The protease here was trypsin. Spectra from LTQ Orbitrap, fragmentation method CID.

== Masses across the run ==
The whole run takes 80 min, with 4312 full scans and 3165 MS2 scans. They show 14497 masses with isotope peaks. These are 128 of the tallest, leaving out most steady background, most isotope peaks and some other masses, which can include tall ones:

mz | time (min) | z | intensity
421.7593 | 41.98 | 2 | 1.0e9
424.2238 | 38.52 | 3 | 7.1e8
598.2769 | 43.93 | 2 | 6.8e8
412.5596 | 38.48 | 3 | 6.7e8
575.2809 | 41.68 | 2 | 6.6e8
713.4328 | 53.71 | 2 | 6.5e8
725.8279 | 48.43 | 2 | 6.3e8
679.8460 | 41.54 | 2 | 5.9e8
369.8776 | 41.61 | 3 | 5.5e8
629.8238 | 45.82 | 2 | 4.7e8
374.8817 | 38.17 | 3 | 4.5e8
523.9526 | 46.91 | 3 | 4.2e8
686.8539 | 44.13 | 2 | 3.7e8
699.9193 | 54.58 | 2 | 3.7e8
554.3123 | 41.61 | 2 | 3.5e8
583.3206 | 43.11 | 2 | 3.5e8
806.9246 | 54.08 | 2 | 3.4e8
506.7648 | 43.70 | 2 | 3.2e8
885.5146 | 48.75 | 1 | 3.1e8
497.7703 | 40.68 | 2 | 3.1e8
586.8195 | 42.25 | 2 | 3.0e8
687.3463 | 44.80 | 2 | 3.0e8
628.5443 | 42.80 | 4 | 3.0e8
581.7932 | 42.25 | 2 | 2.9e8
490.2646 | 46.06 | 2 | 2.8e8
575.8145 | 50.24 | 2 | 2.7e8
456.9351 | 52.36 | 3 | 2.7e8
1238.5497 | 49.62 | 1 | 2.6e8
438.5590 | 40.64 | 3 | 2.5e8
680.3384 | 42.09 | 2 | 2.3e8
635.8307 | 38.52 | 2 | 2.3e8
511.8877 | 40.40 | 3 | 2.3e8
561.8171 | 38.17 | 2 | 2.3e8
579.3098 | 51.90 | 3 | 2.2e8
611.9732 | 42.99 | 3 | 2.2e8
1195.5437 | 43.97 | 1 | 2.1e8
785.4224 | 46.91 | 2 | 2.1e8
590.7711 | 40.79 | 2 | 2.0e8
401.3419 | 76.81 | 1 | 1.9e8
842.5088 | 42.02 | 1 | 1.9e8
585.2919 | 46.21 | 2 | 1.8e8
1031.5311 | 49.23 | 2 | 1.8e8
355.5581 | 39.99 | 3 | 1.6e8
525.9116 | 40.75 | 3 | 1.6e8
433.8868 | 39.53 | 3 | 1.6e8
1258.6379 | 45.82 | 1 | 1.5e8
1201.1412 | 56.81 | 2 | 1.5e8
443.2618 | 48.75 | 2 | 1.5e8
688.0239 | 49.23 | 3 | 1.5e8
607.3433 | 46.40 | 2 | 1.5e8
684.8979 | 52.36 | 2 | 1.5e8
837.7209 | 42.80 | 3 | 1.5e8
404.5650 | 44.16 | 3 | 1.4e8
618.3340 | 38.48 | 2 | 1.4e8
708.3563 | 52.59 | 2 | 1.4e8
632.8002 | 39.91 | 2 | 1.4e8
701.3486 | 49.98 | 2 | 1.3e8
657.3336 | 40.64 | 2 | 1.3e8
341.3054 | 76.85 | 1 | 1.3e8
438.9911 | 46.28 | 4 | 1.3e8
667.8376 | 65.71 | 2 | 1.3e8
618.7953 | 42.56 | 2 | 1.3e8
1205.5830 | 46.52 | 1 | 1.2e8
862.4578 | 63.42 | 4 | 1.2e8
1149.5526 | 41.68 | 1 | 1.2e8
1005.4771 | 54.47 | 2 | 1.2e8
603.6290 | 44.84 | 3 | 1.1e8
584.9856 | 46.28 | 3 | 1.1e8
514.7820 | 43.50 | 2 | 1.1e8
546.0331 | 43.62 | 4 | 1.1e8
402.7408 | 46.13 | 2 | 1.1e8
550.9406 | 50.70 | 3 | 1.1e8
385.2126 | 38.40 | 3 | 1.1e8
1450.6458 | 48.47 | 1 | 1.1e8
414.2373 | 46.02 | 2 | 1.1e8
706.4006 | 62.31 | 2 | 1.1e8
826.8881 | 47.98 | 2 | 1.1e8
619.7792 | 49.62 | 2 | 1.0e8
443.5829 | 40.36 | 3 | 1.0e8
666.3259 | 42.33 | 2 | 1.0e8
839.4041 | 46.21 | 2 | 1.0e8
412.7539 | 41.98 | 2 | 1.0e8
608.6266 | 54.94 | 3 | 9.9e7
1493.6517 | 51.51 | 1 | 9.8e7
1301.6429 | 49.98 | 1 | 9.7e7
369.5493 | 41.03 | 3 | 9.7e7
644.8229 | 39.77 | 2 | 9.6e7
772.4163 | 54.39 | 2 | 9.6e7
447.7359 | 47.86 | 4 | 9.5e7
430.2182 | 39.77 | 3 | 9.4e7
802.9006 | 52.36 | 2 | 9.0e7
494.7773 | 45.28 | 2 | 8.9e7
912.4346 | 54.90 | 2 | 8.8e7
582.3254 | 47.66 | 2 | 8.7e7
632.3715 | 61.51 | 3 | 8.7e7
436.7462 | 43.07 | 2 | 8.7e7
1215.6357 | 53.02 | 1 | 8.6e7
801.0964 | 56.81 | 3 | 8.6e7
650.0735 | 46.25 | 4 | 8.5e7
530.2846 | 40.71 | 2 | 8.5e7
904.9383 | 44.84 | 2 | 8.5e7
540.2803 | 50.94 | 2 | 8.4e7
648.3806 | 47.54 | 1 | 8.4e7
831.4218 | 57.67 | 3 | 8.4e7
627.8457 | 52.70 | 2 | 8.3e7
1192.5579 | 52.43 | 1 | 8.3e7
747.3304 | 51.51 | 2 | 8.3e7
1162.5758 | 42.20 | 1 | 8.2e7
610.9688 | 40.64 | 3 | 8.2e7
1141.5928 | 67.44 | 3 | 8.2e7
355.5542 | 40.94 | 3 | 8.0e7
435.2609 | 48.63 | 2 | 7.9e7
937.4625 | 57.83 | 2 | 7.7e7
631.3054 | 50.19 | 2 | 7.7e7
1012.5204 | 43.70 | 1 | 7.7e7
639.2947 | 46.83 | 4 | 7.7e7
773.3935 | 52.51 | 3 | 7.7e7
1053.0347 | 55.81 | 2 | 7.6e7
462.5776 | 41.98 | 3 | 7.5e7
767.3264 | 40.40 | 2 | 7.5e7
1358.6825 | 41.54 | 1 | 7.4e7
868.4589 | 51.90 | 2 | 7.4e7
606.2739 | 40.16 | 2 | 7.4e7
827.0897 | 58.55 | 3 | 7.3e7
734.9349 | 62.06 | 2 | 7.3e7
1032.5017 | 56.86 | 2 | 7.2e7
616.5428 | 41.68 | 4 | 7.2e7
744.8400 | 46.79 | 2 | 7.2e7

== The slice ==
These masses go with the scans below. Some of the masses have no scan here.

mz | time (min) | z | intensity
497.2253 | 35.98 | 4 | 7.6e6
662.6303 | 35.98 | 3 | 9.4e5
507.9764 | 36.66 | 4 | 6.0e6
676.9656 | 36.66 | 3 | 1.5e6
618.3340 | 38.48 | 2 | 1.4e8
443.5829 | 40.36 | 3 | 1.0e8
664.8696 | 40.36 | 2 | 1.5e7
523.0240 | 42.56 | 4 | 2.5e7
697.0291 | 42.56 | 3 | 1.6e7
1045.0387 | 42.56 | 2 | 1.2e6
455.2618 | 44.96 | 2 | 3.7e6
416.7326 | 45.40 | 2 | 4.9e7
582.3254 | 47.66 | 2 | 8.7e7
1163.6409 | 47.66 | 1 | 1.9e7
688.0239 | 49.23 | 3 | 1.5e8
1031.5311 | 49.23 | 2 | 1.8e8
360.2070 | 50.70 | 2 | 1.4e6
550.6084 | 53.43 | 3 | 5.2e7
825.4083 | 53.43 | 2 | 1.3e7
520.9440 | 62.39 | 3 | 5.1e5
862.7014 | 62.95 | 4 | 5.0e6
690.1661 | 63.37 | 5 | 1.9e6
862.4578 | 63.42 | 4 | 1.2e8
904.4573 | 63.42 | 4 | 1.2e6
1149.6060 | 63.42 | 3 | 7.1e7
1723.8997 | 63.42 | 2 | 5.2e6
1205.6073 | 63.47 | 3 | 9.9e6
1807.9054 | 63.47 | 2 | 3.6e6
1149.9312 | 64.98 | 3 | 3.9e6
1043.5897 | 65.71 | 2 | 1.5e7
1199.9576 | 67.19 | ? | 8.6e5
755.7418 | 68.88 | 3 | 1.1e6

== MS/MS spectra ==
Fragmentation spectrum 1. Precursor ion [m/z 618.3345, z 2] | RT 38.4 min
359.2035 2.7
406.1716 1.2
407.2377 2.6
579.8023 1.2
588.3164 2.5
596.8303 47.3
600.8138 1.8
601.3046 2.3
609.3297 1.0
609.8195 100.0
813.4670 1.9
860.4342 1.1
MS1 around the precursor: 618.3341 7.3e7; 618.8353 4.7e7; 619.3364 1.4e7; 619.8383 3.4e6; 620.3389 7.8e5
Explained peaks:
m/z 359.2035: y3 +PSR
m/z 813.4670: y7
m/z 407.2377: y7^2
m/z 860.4342: b7-NH3
m/z 609.3297: precursor-H2O^2
m/z 609.8195: precursor-NH3^2
Putative peptide: [+43.0058]-LHENIARPSR [0.35]; else none of these [0.65]

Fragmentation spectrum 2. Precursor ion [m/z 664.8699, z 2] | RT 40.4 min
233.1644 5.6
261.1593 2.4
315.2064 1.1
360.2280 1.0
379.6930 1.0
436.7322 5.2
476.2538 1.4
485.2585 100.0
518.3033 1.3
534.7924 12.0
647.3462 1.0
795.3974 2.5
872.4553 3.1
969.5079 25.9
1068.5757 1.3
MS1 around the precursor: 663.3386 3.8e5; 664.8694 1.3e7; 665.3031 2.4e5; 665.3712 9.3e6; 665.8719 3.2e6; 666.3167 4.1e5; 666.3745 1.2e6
Explained peaks:
m/z 518.3033: y4
m/z 647.3462: y5 +E
m/z 872.4553: y7 +PQ
m/z 436.7322: y7^2
m/z 969.5079: y8 +P
m/z 485.2585: y8^2
m/z 1068.5757: y9 +V
m/z 534.7924: y9^2
m/z 261.1593: b2 +FL
m/z 360.2280: b3 +V
m/z 379.6930: y6-NH3^2
m/z 476.2538: y8-H2O^2
m/z 233.1644: a2
Putative peptide: FLVPPQESQKR [0.99]

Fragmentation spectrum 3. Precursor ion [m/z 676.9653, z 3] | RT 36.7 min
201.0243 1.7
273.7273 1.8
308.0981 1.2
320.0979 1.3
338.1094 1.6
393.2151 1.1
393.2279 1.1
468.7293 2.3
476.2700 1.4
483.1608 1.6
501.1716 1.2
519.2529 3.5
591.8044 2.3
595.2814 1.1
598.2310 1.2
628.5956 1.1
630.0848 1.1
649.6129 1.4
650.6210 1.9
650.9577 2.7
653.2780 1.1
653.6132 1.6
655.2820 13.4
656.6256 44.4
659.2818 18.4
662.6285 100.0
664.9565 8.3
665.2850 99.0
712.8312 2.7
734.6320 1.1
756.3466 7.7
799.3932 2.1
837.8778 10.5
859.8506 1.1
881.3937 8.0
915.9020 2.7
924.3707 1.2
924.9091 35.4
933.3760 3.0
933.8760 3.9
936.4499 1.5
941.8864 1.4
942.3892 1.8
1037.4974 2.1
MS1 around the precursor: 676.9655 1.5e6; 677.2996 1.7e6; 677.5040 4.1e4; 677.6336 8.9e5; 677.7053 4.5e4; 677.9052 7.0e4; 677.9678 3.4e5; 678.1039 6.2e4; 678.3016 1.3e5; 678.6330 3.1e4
Explained peaks:
m/z 476.2700: y4
m/z 799.3932: y7 +EGH
m/z 936.4499: y8 +H
m/z 468.7293: y8^2
m/z 1037.4974: y9 +T
m/z 519.2529: y9^2
m/z 712.8312: y12^2 +C[+57.0215]QV
m/z 756.3466: y13^2 +S
m/z 837.8778: y14^2 +Y
m/z 881.3937: y15^2 +S
m/z 924.9091: y16^2 +S
m/z 941.8864: b16^2
m/z 915.9020: y16-H2O^2
m/z 933.3760: b16-NH3^2
m/z 933.8760: b16-NH3^2 iso1
m/z 942.3892: b16^2 iso1
Putative peptide: [+43.0058]-HSSYSC[+57.0215]QVTHEGHTVEK [0.85]; else none of these [0.15]

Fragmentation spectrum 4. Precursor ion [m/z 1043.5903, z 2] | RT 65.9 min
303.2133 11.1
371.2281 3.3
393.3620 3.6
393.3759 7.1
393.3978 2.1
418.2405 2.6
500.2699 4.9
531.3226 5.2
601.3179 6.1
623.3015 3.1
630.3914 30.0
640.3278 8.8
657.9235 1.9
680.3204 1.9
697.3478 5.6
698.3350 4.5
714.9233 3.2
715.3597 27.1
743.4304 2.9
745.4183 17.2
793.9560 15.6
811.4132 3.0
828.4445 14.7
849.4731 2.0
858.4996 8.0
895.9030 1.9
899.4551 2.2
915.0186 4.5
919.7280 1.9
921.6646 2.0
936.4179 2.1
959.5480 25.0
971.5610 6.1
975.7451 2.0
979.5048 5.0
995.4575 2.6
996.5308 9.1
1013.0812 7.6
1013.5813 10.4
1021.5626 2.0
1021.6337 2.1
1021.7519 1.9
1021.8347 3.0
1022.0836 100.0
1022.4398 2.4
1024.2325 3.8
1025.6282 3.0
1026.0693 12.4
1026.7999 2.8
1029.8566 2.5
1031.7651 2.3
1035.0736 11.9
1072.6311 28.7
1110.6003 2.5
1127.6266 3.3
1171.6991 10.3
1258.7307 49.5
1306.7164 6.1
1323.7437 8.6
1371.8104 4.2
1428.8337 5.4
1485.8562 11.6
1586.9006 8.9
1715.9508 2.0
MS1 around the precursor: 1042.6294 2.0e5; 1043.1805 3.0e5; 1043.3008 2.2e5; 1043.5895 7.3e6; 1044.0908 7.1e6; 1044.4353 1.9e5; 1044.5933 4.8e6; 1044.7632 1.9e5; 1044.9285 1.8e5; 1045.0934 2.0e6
Explained peaks:
m/z 303.2133: y2 +KR
m/z 418.2405: y3 +D
m/z 531.3226: y4 +L
m/z 630.3914: y5 +V
m/z 745.4183: y6 +D
m/z 858.4996: y7 +L
m/z 959.5480: y8 +T
m/z 1072.6311: y9 +L
m/z 1171.6991: y10 +V
m/z 1258.7307: y11 +S
m/z 1371.8104: y12 +I
m/z 1428.8337: y13 +G
m/z 714.9233: y13^2
m/z 1485.8562: y14 +G
m/z 743.4304: y14^2
m/z 1586.9006: y15 +T
m/z 793.9560: y15^2
m/z 1715.9508: y16 +E
m/z 915.0186: y17^2 +L
m/z 971.5610: y18^2 +L
m/z 371.2281: b3 +[+43.0058]-TLL
m/z 500.2699: b4 +E
m/z 601.3179: b5 +T
m/z 715.3597: b7 +GG
m/z 828.4445: b8 +I
m/z 1127.6266: b11 +SVL
m/z 849.4731: y16-H2O^2
m/z 640.3278: b6-H2O
m/z 697.3478: b7-H2O
m/z 996.5308: b10-H2O
m/z 1323.7437: b13-H2O
m/z 1035.0736: precursor-NH3^2
Putative peptide: [+43.0058]-TLLETGGISVLTLDVLDKR [0.80]; else none of these [0.20]

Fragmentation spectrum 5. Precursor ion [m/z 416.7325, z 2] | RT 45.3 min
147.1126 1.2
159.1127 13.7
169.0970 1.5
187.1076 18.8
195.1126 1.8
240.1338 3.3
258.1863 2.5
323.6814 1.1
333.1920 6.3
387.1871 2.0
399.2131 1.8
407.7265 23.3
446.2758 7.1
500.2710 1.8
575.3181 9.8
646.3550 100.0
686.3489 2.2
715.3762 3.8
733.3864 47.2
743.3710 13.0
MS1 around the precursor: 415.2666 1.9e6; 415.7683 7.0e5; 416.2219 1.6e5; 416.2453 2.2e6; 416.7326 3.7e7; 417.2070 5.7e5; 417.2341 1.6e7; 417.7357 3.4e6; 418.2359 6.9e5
Explained peaks:
m/z 147.1126: y1 +K
m/z 333.1920: y2 +W
m/z 446.2758: y3 +L
m/z 575.3181: y4 +E
m/z 646.3550: y5 +A
m/z 323.6814: y5^2
m/z 733.3864: y6 +S
m/z 187.1076: b2 +VS
m/z 387.1871: b4 +AE
m/z 500.2710: b5 +L
m/z 686.3489: b6 +W
m/z 715.3762: y6-H2O
m/z 169.0970: b2-H2O
m/z 240.1338: b3-H2O
m/z 159.1127: a2
m/z 407.7265: precursor-H2O^2
Putative peptide: VSAELWK [0.65]; else VSAEIWK [0.35]
Leucine and isoleucine cannot be told apart here.

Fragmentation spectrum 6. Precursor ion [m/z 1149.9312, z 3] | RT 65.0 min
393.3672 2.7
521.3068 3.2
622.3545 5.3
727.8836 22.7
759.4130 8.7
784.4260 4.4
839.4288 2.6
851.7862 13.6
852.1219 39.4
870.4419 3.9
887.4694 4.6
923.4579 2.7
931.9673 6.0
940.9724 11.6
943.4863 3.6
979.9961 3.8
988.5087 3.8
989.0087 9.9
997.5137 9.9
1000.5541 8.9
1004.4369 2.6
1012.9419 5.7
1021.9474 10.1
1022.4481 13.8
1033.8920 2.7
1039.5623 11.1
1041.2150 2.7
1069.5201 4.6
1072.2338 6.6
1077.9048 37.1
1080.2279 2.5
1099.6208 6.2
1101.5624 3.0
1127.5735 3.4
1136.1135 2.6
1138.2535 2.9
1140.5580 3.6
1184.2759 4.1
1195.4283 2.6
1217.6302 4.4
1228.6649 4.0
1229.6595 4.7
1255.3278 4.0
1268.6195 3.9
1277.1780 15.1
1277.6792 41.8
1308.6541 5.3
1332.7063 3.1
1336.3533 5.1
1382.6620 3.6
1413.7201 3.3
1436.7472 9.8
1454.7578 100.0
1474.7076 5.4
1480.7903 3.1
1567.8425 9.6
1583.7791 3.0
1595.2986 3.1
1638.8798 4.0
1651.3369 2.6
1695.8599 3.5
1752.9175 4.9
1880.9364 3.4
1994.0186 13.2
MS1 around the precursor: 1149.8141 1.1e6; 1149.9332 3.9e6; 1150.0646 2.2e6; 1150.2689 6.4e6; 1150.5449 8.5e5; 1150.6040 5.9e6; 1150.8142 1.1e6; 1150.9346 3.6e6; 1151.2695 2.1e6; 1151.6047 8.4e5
Explained peaks:
m/z 521.3068: y4
m/z 622.3545: y5 +T
m/z 759.4130: y6 +H
m/z 887.4694: y7 +Q
m/z 1000.5541: y8 +I
m/z 1099.6208: y9 +V
m/z 1228.6649: y10 +E
m/z 1454.7578: y12 +PE
m/z 727.8836: y12^2
m/z 1567.8425: y13 +L
m/z 784.4260: y13^2
m/z 1638.8798: y14 +A
m/z 1752.9175: y15 +N
m/z 1480.7903: y28^2
m/z 1039.5623: y29^3 +R
m/z 1077.9048: y30^3 +D
m/z 1069.5201: b10
m/z 1140.5580: b11 +A
m/z 1268.6195: b13 +GA
m/z 1382.6620: b14 +N
m/z 1695.8599: b17 +SLL
m/z 1880.9364: b19 +NA
m/z 940.9724: b19^2
m/z 1994.0186: b20 +L
m/z 997.5137: b20^2
m/z 1413.7201: b27^2
m/z 1651.3369: b31^2
m/z 870.4419: y7-NH3
m/z 1436.7472: y12-H2O
m/z 839.4288: b17-H2O^2
m/z 931.9673: b19-H2O^2
m/z 988.5087: b20-H2O^2
m/z 989.0087: b20-NH3^2
m/z 1101.5624: b22-H2O^2
m/z 1229.6595: y10 iso1
Putative peptide: TN[+0.9840]DRPSIGNLAGANSLLNALPEEVIQHTFNLK [0.60]; else TNDRPSIGN[+0.9840]LAGANSLLNALPEEVIQHTFNLK [0.30]
The fragments leave the site open.

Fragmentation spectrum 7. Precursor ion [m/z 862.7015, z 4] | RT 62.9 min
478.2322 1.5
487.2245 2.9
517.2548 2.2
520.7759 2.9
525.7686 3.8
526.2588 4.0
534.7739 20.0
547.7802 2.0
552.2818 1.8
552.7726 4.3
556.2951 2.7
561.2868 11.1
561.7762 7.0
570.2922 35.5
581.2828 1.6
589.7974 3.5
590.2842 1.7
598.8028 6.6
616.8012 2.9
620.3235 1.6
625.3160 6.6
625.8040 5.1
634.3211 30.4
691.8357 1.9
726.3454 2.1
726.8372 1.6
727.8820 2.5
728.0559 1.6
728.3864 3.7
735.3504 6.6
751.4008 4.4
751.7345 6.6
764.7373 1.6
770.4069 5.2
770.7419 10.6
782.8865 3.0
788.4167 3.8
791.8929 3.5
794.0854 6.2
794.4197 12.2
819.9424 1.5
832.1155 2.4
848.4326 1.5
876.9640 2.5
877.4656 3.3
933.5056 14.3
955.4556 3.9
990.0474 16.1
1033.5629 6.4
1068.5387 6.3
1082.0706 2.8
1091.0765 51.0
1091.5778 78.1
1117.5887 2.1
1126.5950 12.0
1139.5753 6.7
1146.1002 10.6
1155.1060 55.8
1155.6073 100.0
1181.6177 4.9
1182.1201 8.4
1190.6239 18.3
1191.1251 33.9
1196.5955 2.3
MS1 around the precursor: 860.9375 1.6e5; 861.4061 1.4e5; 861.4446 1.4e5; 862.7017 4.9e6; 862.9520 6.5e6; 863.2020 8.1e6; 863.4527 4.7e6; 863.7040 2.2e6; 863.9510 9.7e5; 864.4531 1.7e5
Explained peaks:
m/z 727.8820: y12^2
m/z 819.9424: y14^2 +AL
m/z 876.9640: y15^2 +N
m/z 933.5056: y16^2 +L
m/z 990.0474: y17^2 +L
m/z 1033.5629: y18^2 +S
m/z 1091.0765: y19^2 +N[+0.9840]
m/z 1126.5950: y20^2 +A
m/z 751.4008: y20^3
m/z 1155.1060: y21^2 +G
m/z 770.4069: y21^3
m/z 1190.6239: y22^2 +A
m/z 794.0854: y22^3
m/z 487.2245: b4
m/z 955.4556: b9
m/z 478.2322: b9^2
m/z 1068.5387: b10 +L
m/z 534.7739: b10^2
m/z 1139.5753: b11 +A
m/z 570.2922: b11^2
m/z 1196.5955: b12 +G
m/z 598.8028: b12^2
m/z 634.3211: b13^2 +A
m/z 691.8357: b14^2 +N[+0.9840]
m/z 735.3504: b15^2 +S
m/z 791.8929: b16^2 +L
m/z 848.4326: b17^2 +L
m/z 1082.0706: y19-H2O^2
m/z 1117.5887: y20-H2O^2
m/z 1146.1002: y21-H2O^2
m/z 1181.6177: y22-H2O^2
m/z 1182.1201: y22-NH3^2
m/z 525.7686: b10-H2O^2
m/z 526.2588: b10-NH3^2
m/z 561.2868: b11-H2O^2
m/z 561.7762: b11-NH3^2
m/z 589.7974: b12-H2O^2
m/z 590.2842: b12-NH3^2
m/z 625.3160: b13-H2O^2
m/z 625.8040: b13-NH3^2
m/z 726.3454: b15-H2O^2
m/z 726.8372: b15-NH3^2
m/z 782.8865: b16-H2O^2
m/z 728.3864: y12^2 iso1
m/z 751.7345: y20^3 iso1
m/z 770.7419: y21^3 iso1
m/z 794.4197: y22^3 iso1
m/z 877.4656: y15^2 iso1
m/z 1091.5778: y19^2 iso1
m/z 1155.6073: y21^2 iso1
m/z 1191.1251: y22^2 iso1
Putative peptide: TNDRPSIGNLAGAN[+0.9840]SLLNALPEEVIQHTFNLK [0.90]

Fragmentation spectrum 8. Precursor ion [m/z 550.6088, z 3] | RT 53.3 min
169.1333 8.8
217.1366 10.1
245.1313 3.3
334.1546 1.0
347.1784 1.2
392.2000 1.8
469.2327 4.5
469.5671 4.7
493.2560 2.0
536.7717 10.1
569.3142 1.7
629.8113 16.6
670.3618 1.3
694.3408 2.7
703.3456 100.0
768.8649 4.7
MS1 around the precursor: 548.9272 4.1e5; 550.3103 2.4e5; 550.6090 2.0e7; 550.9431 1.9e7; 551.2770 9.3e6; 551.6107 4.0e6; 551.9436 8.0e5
Explained peaks:
m/z 569.3142: y5
m/z 670.3618: y6 +T
m/z 493.2560: y9^2 +SEV
m/z 536.7717: y10^2 +S
m/z 629.8113: y11^2 +W
m/z 703.3456: y12^2 +F
m/z 469.2327: y12^3
m/z 768.8649: y13^2 +M
m/z 245.1313: b2 +LM
m/z 392.2000: b3 +F
m/z 694.3408: y12-H2O^2
m/z 217.1366: a2
m/z 334.1546: int. FW
m/z 469.5671: y12^3 iso1
Putative peptide: LMFWSSEVTGSLHR [0.99]

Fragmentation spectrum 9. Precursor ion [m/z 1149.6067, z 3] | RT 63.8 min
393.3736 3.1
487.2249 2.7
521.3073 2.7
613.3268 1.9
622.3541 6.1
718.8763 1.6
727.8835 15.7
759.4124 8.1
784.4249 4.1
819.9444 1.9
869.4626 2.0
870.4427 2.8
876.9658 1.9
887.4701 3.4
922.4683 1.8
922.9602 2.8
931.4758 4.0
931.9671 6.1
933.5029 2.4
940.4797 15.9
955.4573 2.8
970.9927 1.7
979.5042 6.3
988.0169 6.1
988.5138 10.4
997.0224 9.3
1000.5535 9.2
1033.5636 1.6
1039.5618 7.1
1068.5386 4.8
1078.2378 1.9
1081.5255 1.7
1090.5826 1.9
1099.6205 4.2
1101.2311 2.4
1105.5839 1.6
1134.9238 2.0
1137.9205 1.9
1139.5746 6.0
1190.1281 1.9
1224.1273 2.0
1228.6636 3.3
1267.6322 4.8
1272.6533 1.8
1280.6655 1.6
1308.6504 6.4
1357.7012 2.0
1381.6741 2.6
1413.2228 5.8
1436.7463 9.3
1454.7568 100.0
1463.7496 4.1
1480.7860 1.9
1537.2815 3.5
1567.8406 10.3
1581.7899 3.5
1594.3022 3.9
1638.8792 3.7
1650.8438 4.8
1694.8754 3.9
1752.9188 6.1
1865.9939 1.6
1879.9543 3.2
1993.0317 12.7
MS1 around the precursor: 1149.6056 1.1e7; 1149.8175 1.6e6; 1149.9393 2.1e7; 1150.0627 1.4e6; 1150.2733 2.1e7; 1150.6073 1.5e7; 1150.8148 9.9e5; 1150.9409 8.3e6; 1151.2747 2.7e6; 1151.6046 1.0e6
Against scan 7, this peptide measures about 0.98 Da lighter. The peaks in common include that scan's b9, b10, b11, y12^2, y14^2, y15^2, y16^2 and y18^2. Shifted by that mass, divided by the ion's charge: that scan's y19^2 to 1090.5826, y22^2 to 1190.1281.
Explained peaks:
m/z 521.3073: y4
m/z 622.3541: y5 +T
m/z 759.4124: y6 +H
m/z 887.4701: y7 +Q
m/z 1000.5535: y8 +I
m/z 1099.6205: y9 +V
m/z 1228.6636: y10 +E
m/z 1357.7012: y11 +E
m/z 1454.7568: y12 +P
m/z 727.8835: y12^2
m/z 1567.8406: y13 +L
m/z 784.4249: y13^2
m/z 1638.8792: y14 +A
m/z 819.9444: y14^2
m/z 1752.9188: y15 +N
m/z 876.9658: y15^2
m/z 1865.9939: y16 +L
m/z 933.5029: y16^2
m/z 1033.5636: y18^2 +SL
m/z 1090.5826: y19^2 +N
m/z 1190.1281: y22^2 +AGA
m/z 1480.7860: y28^2
m/z 1039.5618: y29^3 +R
m/z 487.2249: b4
m/z 955.4573: b9
m/z 1068.5386: b10 +L
m/z 1139.5746: b11 +A
m/z 1267.6322: b13 +GA
m/z 1381.6741: b14 +N
m/z 1581.7899: b16 +SL
m/z 1694.8754: b17 +L
m/z 1879.9543: b19 +NA
m/z 940.4797: b19^2
m/z 1993.0317: b20 +L
m/z 997.0224: b20^2
m/z 1224.1273: b24^2
m/z 1280.6655: b25^2 +I
m/z 1413.2228: b27^2 +QH
m/z 1463.7496: b28^2 +T
m/z 1537.2815: b29^2 +F
m/z 1594.3022: b30^2 +N
m/z 1650.8438: b31^2 +L
m/z 869.4626: y7-H2O
m/z 870.4427: y7-NH3
m/z 1436.7463: y12-H2O
m/z 718.8763: y12-H2O^2
m/z 931.4758: b19-H2O^2
m/z 931.9671: b19-NH3^2
m/z 988.0169: b20-H2O^2
m/z 988.5138: b20-NH3^2
Putative peptide: TNDRPSIGNLAGANSLLNALPEEVIQHTFNLK [0.99]

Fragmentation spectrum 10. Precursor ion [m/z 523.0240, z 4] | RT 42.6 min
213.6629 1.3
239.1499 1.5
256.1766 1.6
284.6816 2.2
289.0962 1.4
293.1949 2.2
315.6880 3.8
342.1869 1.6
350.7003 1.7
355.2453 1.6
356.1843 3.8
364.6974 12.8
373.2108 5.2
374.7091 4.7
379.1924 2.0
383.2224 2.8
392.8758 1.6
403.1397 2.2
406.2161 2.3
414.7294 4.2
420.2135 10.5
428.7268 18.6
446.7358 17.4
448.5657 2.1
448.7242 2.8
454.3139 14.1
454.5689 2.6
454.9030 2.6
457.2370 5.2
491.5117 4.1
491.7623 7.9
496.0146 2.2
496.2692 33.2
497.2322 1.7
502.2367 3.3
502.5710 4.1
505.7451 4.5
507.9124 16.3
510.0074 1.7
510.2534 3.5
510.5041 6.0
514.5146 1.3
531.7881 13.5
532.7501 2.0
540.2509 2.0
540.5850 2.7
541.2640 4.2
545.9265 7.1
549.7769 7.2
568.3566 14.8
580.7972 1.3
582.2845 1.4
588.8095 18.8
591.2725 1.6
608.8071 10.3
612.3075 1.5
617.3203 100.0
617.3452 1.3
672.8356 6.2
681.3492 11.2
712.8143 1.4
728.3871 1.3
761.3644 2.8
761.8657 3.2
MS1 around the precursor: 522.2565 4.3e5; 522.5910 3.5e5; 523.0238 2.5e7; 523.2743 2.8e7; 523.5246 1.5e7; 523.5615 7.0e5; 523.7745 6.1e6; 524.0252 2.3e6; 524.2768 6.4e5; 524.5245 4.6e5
Explained peaks:
m/z 315.6880: y5^2
m/z 446.7358: y7^2 +FD
m/z 496.2692: y8^2 +V
m/z 531.7881: y9^2 +A
m/z 588.8095: y10^2 +N
m/z 392.8758: y10^3
m/z 617.3203: y11^2 +G
m/z 681.3492: y12^2 +Q
m/z 454.5689: y12^3
m/z 761.3644: y13^2 +C[+57.0215]
m/z 507.9124: y13^3
m/z 545.9265: y14^3 +N
m/z 256.1766: b2 +VR
m/z 355.2453: b3 +V
m/z 454.3139: b4 +V
m/z 568.3566: b5 +N
m/z 284.6816: b5^2
m/z 728.3871: b6 +C[+57.0215]
m/z 364.6974: b6^2
m/z 428.7268: b7^2 +Q
m/z 457.2370: b8^2 +G
m/z 549.7769: b10^2 +NA
m/z 608.8071: y11-NH3^2
m/z 239.1499: b2-NH3
m/z 356.1843: b6-NH3^2
m/z 420.2135: b7-NH3^2
m/z 448.7242: b8-NH3^2
m/z 505.7451: b9-NH3^2
m/z 541.2640: b10-NH3^2
m/z 289.0962: int. C[+57.0215]Q
m/z 403.1397: int. NC[+57.0215]Q
m/z 454.9030: y12^3 iso1
m/z 761.8657: y13^2 iso1
Putative peptide: VRVVNC[+57.0215]QGNAVFDGELRR [0.99]

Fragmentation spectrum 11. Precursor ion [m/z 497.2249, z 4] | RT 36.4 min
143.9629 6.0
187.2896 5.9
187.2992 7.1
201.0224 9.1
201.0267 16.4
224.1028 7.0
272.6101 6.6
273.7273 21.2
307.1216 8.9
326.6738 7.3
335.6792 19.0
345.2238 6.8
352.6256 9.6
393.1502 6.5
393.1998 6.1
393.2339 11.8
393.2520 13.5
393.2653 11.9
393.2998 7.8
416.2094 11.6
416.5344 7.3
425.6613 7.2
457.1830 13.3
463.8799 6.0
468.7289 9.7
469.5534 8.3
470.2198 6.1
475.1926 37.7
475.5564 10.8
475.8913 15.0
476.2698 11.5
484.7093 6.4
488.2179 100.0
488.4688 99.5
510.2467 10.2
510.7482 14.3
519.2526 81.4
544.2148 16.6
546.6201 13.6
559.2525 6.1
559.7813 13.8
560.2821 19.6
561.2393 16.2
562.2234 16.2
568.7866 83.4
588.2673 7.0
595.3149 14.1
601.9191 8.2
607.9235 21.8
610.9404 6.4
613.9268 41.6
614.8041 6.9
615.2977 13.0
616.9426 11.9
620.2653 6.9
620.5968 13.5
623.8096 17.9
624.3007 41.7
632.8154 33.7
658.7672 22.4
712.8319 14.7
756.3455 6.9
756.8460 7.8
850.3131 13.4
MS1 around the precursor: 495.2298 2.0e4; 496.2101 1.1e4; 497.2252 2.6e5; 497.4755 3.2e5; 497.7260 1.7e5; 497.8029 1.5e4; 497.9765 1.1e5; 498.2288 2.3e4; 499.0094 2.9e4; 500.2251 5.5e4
Relative to scan 3, this peptide measures about 43.00 Da lighter. Recurring here: scan 3's y4, y8^2, y9^2, y12^2 and y13^2.
Explained peaks:
m/z 476.2698: y4
m/z 335.6792: y6^2 +GH
m/z 468.7289: y8^2 +HE
m/z 519.2526: y9^2 +T
m/z 568.7866: y10^2 +V
m/z 632.8154: y11^2 +Q
m/z 712.8319: y12^2 +C[+57.0215]
m/z 475.5564: y12^3
m/z 756.3455: y13^2 +S
m/z 616.9426: y16^3 +SSY
m/z 475.1926: b4
m/z 562.2234: b5 +S
m/z 850.3131: b7 +C[+57.0215]Q
m/z 425.6613: b7^2
m/z 658.7672: b11^2
m/z 613.9268: b16^3
m/z 595.3149: y5-H2O
m/z 326.6738: y6-H2O^2
m/z 510.2467: y9-H2O^2
m/z 559.7813: y10-H2O^2
m/z 623.8096: y11-H2O^2
m/z 624.3007: y11-NH3^2
m/z 457.1830: b4-H2O
m/z 544.2148: b5-H2O
m/z 272.6101: b5-H2O^2
m/z 352.6256: b6-H2O^2
m/z 475.8913: y12^3 iso1
m/z 756.8460: y13^2 iso1
Putative peptide: HSSYSC[+57.0215]QVTHEGHTVEK [0.99]

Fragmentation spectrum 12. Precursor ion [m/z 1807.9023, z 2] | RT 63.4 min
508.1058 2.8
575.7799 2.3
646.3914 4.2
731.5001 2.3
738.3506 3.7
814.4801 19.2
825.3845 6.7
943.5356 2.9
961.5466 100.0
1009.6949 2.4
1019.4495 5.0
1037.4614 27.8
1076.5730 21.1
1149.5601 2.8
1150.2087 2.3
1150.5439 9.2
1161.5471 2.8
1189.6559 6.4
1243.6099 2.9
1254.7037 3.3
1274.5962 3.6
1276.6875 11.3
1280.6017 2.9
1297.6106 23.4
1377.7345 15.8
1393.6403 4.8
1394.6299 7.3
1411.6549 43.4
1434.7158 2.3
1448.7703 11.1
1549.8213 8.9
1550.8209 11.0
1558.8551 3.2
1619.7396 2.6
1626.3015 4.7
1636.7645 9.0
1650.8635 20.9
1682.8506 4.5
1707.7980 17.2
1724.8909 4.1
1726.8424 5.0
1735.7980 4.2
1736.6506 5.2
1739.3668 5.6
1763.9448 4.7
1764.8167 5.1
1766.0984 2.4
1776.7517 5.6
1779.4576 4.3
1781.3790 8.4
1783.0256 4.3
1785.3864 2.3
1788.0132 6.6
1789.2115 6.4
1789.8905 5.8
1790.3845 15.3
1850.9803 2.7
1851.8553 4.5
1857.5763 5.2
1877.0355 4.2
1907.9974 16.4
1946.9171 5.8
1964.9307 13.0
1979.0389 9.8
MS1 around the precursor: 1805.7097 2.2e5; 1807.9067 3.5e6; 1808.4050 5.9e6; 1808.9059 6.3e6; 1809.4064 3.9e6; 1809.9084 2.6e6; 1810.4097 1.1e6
Explained peaks:
m/z 646.3914: y5
m/z 814.4801: y7 +PA
m/z 961.5466: y8 +F
m/z 1076.5730: y9 +D
m/z 1189.6559: y10 +L
m/z 1276.6875: y11 +S
m/z 1377.7345: y12 +T
m/z 1448.7703: y13 +A
m/z 1549.8213: y14 +T
m/z 1650.8635: y15 +T
m/z 1763.9448: y16 +I
m/z 1850.9803: y17 +S
m/z 1907.9974: y18 +G
m/z 1979.0389: y19 +A
m/z 1739.3668: y33^2
m/z 738.3506: b7
m/z 825.3845: b8 +S
m/z 1037.4614: b10 +PD
m/z 1150.5439: b11 +I
m/z 1297.6106: b12 +F
m/z 1411.6549: b13 +N
m/z 1636.7645: b15 +PQ
m/z 1707.7980: b16 +A
m/z 1764.8167: b17 +G
m/z 1851.8553: b18 +S
m/z 1964.9307: b19 +I
m/z 943.5356: y8-H2O
m/z 1019.4495: b10-H2O
m/z 1393.6403: b13-H2O
m/z 1394.6299: b13-NH3
m/z 1619.7396: b15-NH3
m/z 1946.9171: b19-H2O
m/z 1161.5471: b23-NH3^2
m/z 1550.8209: y14 iso1
Putative peptide: HNIGQTSSPDIFNPQAGSITTATSLDFPALSWLK [0.99]

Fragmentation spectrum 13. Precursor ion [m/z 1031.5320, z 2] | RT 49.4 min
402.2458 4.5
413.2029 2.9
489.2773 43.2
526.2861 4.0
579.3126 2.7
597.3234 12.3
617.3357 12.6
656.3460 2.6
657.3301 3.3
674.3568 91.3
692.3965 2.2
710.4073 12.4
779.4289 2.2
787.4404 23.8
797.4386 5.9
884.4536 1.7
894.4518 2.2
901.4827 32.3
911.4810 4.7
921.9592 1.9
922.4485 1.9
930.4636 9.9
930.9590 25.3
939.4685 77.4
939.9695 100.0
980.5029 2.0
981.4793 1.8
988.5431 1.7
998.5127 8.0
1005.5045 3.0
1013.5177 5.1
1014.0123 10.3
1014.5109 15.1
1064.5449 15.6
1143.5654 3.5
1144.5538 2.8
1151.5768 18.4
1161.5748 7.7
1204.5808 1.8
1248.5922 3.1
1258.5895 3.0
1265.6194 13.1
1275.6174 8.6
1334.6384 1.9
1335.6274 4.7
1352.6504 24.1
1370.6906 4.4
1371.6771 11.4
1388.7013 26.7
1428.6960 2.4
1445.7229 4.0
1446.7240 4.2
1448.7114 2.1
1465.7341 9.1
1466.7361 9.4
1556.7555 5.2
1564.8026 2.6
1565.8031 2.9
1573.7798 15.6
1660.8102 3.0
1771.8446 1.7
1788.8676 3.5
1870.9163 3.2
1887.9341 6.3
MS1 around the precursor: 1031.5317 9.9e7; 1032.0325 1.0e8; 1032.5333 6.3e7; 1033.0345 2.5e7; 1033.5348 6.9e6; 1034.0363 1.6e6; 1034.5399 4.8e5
Explained peaks:
m/z 402.2458: y3 +QVR
m/z 489.2773: y4 +S
m/z 617.3357: y5 +Q
m/z 674.3568: y6 +G
m/z 787.4404: y7 +L
m/z 901.4827: y8 +N
m/z 1064.5449: y9 +Y
m/z 1151.5768: y10 +S
m/z 1265.6194: y11 +N
m/z 1352.6504: y12 +S
m/z 1465.7341: y13 +L
m/z 1564.8026: y14 +V
m/z 939.4685: y17^2 +PSE
m/z 597.3234: b6
m/z 710.4073: b7 +L
m/z 797.4386: b8 +S
m/z 911.4810: b9 +N
m/z 998.5127: b10 +S
m/z 1161.5748: b11 +Y
m/z 1275.6174: b12 +N
m/z 1388.7013: b13 +L
m/z 1445.7229: b14 +G
m/z 1573.7798: b15 +Q
m/z 1660.8102: b16 +S
m/z 1788.8676: b17 +Q
m/z 1887.9341: b18 +V
m/z 656.3460: y6-H2O
m/z 657.3301: y6-NH3
m/z 884.4536: y8-NH3
m/z 1248.5922: y11-NH3
m/z 1334.6384: y12-H2O
m/z 1335.6274: y12-NH3
m/z 1448.7114: y13-NH3
m/z 930.4636: y17-H2O^2
m/z 930.9590: y17-NH3^2
m/z 579.3126: b6-H2O
m/z 692.3965: b7-H2O
m/z 779.4289: b8-H2O
m/z 894.4518: b9-NH3
m/z 980.5029: b10-H2O
m/z 981.4793: b10-NH3
m/z 1143.5654: b11-H2O
m/z 1144.5538: b11-NH3
m/z 1258.5895: b12-NH3
m/z 1370.6906: b13-H2O
m/z 1371.6771: b13-NH3
m/z 1428.6960: b14-NH3
m/z 1556.7555: b15-NH3
m/z 1771.8446: b17-NH3
m/z 1870.9163: b18-NH3
m/z 413.2029: int. PSEV
m/z 526.2861: int. PSEVL
m/z 939.9695: y17^2 iso1
m/z 1446.7240: b14 iso1
m/z 1466.7361: y13 iso1
m/z 1565.8031: y14 iso1
Putative peptide: AIPSEVLSNSYNLGQSQVR [0.99]

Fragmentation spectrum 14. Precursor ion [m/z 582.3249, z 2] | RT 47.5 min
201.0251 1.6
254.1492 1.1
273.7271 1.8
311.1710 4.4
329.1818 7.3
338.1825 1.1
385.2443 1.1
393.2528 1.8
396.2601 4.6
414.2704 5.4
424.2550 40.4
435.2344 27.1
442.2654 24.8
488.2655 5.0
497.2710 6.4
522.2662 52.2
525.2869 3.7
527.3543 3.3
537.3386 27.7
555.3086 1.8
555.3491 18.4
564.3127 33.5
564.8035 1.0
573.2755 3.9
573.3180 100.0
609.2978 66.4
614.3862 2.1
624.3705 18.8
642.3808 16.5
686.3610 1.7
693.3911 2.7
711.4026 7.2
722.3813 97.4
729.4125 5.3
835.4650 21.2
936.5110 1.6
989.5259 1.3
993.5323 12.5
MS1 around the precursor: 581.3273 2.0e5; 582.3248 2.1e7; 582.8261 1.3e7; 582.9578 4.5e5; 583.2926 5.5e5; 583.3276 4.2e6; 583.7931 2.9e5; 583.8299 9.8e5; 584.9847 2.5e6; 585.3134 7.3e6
Explained peaks:
m/z 338.1825: y2 +YR
m/z 435.2344: y3 +P
m/z 522.2662: y4 +S
m/z 609.2978: y5 +S
m/z 722.3813: y6 +I
m/z 835.4650: y7 +I
m/z 936.5110: y8 +T
m/z 993.5323: y9 +G
m/z 497.2710: y9^2
m/z 329.1818: b4
m/z 442.2654: b5 +I
m/z 555.3491: b6 +I
m/z 642.3808: b7 +S
m/z 729.4125: b8 +S
m/z 989.5259: b10 +PY
m/z 488.2655: y9-H2O^2
m/z 311.1710: b4-H2O
m/z 424.2550: b5-H2O
m/z 537.3386: b6-H2O
m/z 624.3705: b7-H2O
m/z 711.4026: b8-H2O
m/z 414.2704: a5
m/z 527.3543: a6
m/z 614.3862: a7
m/z 573.3180: precursor-H2O^2
m/z 385.2443: int. IGTI
Putative peptide: GIGTIISSPYR [0.99]

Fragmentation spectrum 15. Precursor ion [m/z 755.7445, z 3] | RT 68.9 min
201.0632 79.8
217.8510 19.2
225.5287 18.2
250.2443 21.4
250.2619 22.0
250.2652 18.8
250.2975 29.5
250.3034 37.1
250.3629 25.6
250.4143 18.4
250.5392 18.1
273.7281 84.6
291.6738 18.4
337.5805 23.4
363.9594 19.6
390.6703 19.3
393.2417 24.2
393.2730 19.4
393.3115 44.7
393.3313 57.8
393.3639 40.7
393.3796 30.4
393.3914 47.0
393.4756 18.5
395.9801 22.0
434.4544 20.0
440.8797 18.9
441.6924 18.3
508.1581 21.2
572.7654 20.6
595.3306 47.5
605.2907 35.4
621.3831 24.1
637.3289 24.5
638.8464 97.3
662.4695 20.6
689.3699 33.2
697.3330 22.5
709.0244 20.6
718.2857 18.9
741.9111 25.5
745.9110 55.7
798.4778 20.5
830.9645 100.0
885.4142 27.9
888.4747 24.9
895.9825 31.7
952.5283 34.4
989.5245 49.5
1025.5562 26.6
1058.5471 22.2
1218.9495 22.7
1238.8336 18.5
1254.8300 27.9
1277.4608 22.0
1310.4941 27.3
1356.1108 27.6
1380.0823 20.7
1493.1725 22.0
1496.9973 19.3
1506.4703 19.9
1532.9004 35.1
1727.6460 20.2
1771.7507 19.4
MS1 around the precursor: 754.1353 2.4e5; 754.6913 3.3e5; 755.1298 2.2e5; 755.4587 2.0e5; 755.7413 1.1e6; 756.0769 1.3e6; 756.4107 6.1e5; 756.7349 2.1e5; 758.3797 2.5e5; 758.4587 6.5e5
Explained peaks: none
Putative peptide: none found

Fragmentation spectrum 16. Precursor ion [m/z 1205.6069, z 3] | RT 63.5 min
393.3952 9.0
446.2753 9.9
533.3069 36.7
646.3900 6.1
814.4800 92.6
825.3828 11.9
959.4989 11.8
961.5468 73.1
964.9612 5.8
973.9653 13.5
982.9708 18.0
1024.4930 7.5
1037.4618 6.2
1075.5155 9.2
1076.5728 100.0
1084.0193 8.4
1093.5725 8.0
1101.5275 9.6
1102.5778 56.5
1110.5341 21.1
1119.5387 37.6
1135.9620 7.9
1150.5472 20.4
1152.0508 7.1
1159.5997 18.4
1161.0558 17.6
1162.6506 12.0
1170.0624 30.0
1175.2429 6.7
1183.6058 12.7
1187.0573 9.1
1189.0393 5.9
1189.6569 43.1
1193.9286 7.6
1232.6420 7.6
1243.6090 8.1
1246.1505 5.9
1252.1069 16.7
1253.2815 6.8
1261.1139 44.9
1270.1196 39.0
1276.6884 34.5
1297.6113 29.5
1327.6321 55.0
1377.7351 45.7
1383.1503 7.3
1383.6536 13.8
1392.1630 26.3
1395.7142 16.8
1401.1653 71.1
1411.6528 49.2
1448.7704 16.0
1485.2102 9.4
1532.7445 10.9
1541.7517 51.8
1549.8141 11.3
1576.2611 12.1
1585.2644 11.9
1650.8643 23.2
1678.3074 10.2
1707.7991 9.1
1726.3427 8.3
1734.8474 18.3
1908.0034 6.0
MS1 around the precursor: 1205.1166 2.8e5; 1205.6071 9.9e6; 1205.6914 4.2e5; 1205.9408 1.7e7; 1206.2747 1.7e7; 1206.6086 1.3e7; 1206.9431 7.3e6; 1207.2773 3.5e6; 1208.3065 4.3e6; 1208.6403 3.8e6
The same neutral mass as scan 12, at another charge and at about the same time. The peaks in common include scan 12's y9, y10, y11, y12, y13, y14, y15 and y18.
Explained peaks:
m/z 446.2753: y3 +WLK
m/z 533.3069: y4 +S
m/z 646.3900: y5 +L
m/z 814.4800: y7 +PA
m/z 961.5468: y8 +F
m/z 1076.5728: y9 +D
m/z 1189.6569: y10 +L
m/z 1276.6884: y11 +S
m/z 1377.7351: y12 +T
m/z 1448.7704: y13 +A
m/z 1549.8141: y14 +T
m/z 1650.8643: y15 +T
m/z 1908.0034: y18 +GSI
m/z 1102.5778: y21^2 +PQA
m/z 1159.5997: y22^2 +N
m/z 1395.7142: y26^2
m/z 825.3828: b8
m/z 1037.4618: b10 +PD
m/z 1150.5472: b11 +I
m/z 1297.6113: b12 +F
m/z 1411.6528: b13 +N
m/z 1707.7991: b16 +PQA
m/z 982.9708: b19^2 +GSI
m/z 1084.0193: b21^2 +TT
m/z 1119.5387: b22^2 +A
m/z 1170.0624: b23^2 +T
m/z 1270.1196: b25^2 +SL
m/z 1327.6321: b26^2 +D
m/z 1401.1653: b27^2 +F
m/z 1485.2102: b29^2 +PA
m/z 1541.7517: b30^2 +L
m/z 1585.2644: b31^2 +S
m/z 1678.3074: b32^2 +W
m/z 1734.8474: b33^2 +L
m/z 1093.5725: y21-H2O^2
m/z 973.9653: b19-H2O^2
m/z 1024.4930: b20-H2O^2
m/z 1075.5155: b21-NH3^2
m/z 1110.5341: b22-H2O^2
m/z 1161.0558: b23-H2O^2
m/z 1261.1139: b25-H2O^2
m/z 1392.1630: b27-H2O^2
m/z 1532.7445: b30-H2O^2
m/z 1576.2611: b31-H2O^2
m/z 1726.3427: b33-NH3^2
m/z 1383.6536: a13
Putative peptide: HNIGQTSSPDIFNPQAGSITTATSLDFPALSWLK [0.99]

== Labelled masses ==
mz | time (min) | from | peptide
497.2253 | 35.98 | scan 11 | HSSYSC[+57.0215]QVTHEGHTVEK
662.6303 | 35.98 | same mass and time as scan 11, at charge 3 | HSSYSC[+57.0215]QVTHEGHTVEK
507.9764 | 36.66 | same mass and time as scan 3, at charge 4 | [+43.0058]-HSSYSC[+57.0215]QVTHEGHTVEK
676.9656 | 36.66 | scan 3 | [+43.0058]-HSSYSC[+57.0215]QVTHEGHTVEK
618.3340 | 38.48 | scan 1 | [+43.0058]-LHENIARPSR (only a guess)
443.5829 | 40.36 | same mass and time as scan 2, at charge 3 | FLVPPQESQKR
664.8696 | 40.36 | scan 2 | FLVPPQESQKR
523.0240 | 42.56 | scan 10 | VRVVNC[+57.0215]QGNAVFDGELRR
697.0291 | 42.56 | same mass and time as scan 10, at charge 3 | VRVVNC[+57.0215]QGNAVFDGELRR
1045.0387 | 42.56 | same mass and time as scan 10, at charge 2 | VRVVNC[+57.0215]QGNAVFDGELRR
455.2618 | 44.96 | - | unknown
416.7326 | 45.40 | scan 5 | VSAELWK (I or L uncertain)
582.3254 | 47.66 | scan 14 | GIGTIISSPYR
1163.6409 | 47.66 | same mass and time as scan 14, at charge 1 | GIGTIISSPYR
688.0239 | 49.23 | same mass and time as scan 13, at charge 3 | AIPSEVLSNSYNLGQSQVR
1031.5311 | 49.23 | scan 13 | AIPSEVLSNSYNLGQSQVR
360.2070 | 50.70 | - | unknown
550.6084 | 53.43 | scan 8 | LMFWSSEVTGSLHR
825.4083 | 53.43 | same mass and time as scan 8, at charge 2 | LMFWSSEVTGSLHR
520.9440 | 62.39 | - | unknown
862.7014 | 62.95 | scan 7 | TNDRPSIGNLAGAN[+0.9840]SLLNALPEEVIQHTFNLK
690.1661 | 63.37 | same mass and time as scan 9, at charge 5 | TNDRPSIGNLAGANSLLNALPEEVIQHTFNLK
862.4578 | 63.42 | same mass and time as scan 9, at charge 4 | TNDRPSIGNLAGANSLLNALPEEVIQHTFNLK
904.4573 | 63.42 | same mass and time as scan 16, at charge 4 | HNIGQTSSPDIFNPQAGSITTATSLDFPALSWLK
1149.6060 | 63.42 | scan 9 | TNDRPSIGNLAGANSLLNALPEEVIQHTFNLK
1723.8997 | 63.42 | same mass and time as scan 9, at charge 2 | TNDRPSIGNLAGANSLLNALPEEVIQHTFNLK
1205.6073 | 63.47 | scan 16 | HNIGQTSSPDIFNPQAGSITTATSLDFPALSWLK
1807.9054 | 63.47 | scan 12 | HNIGQTSSPDIFNPQAGSITTATSLDFPALSWLK
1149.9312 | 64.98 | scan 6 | TN[+0.9840]DRPSIGNLAGANSLLNALPEEVIQHTFNLK (site uncertain)
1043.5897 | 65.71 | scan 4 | [+43.0058]-TLLETGGISVLTLDVLDKR (uncertain)
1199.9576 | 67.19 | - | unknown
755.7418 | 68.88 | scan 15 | unknown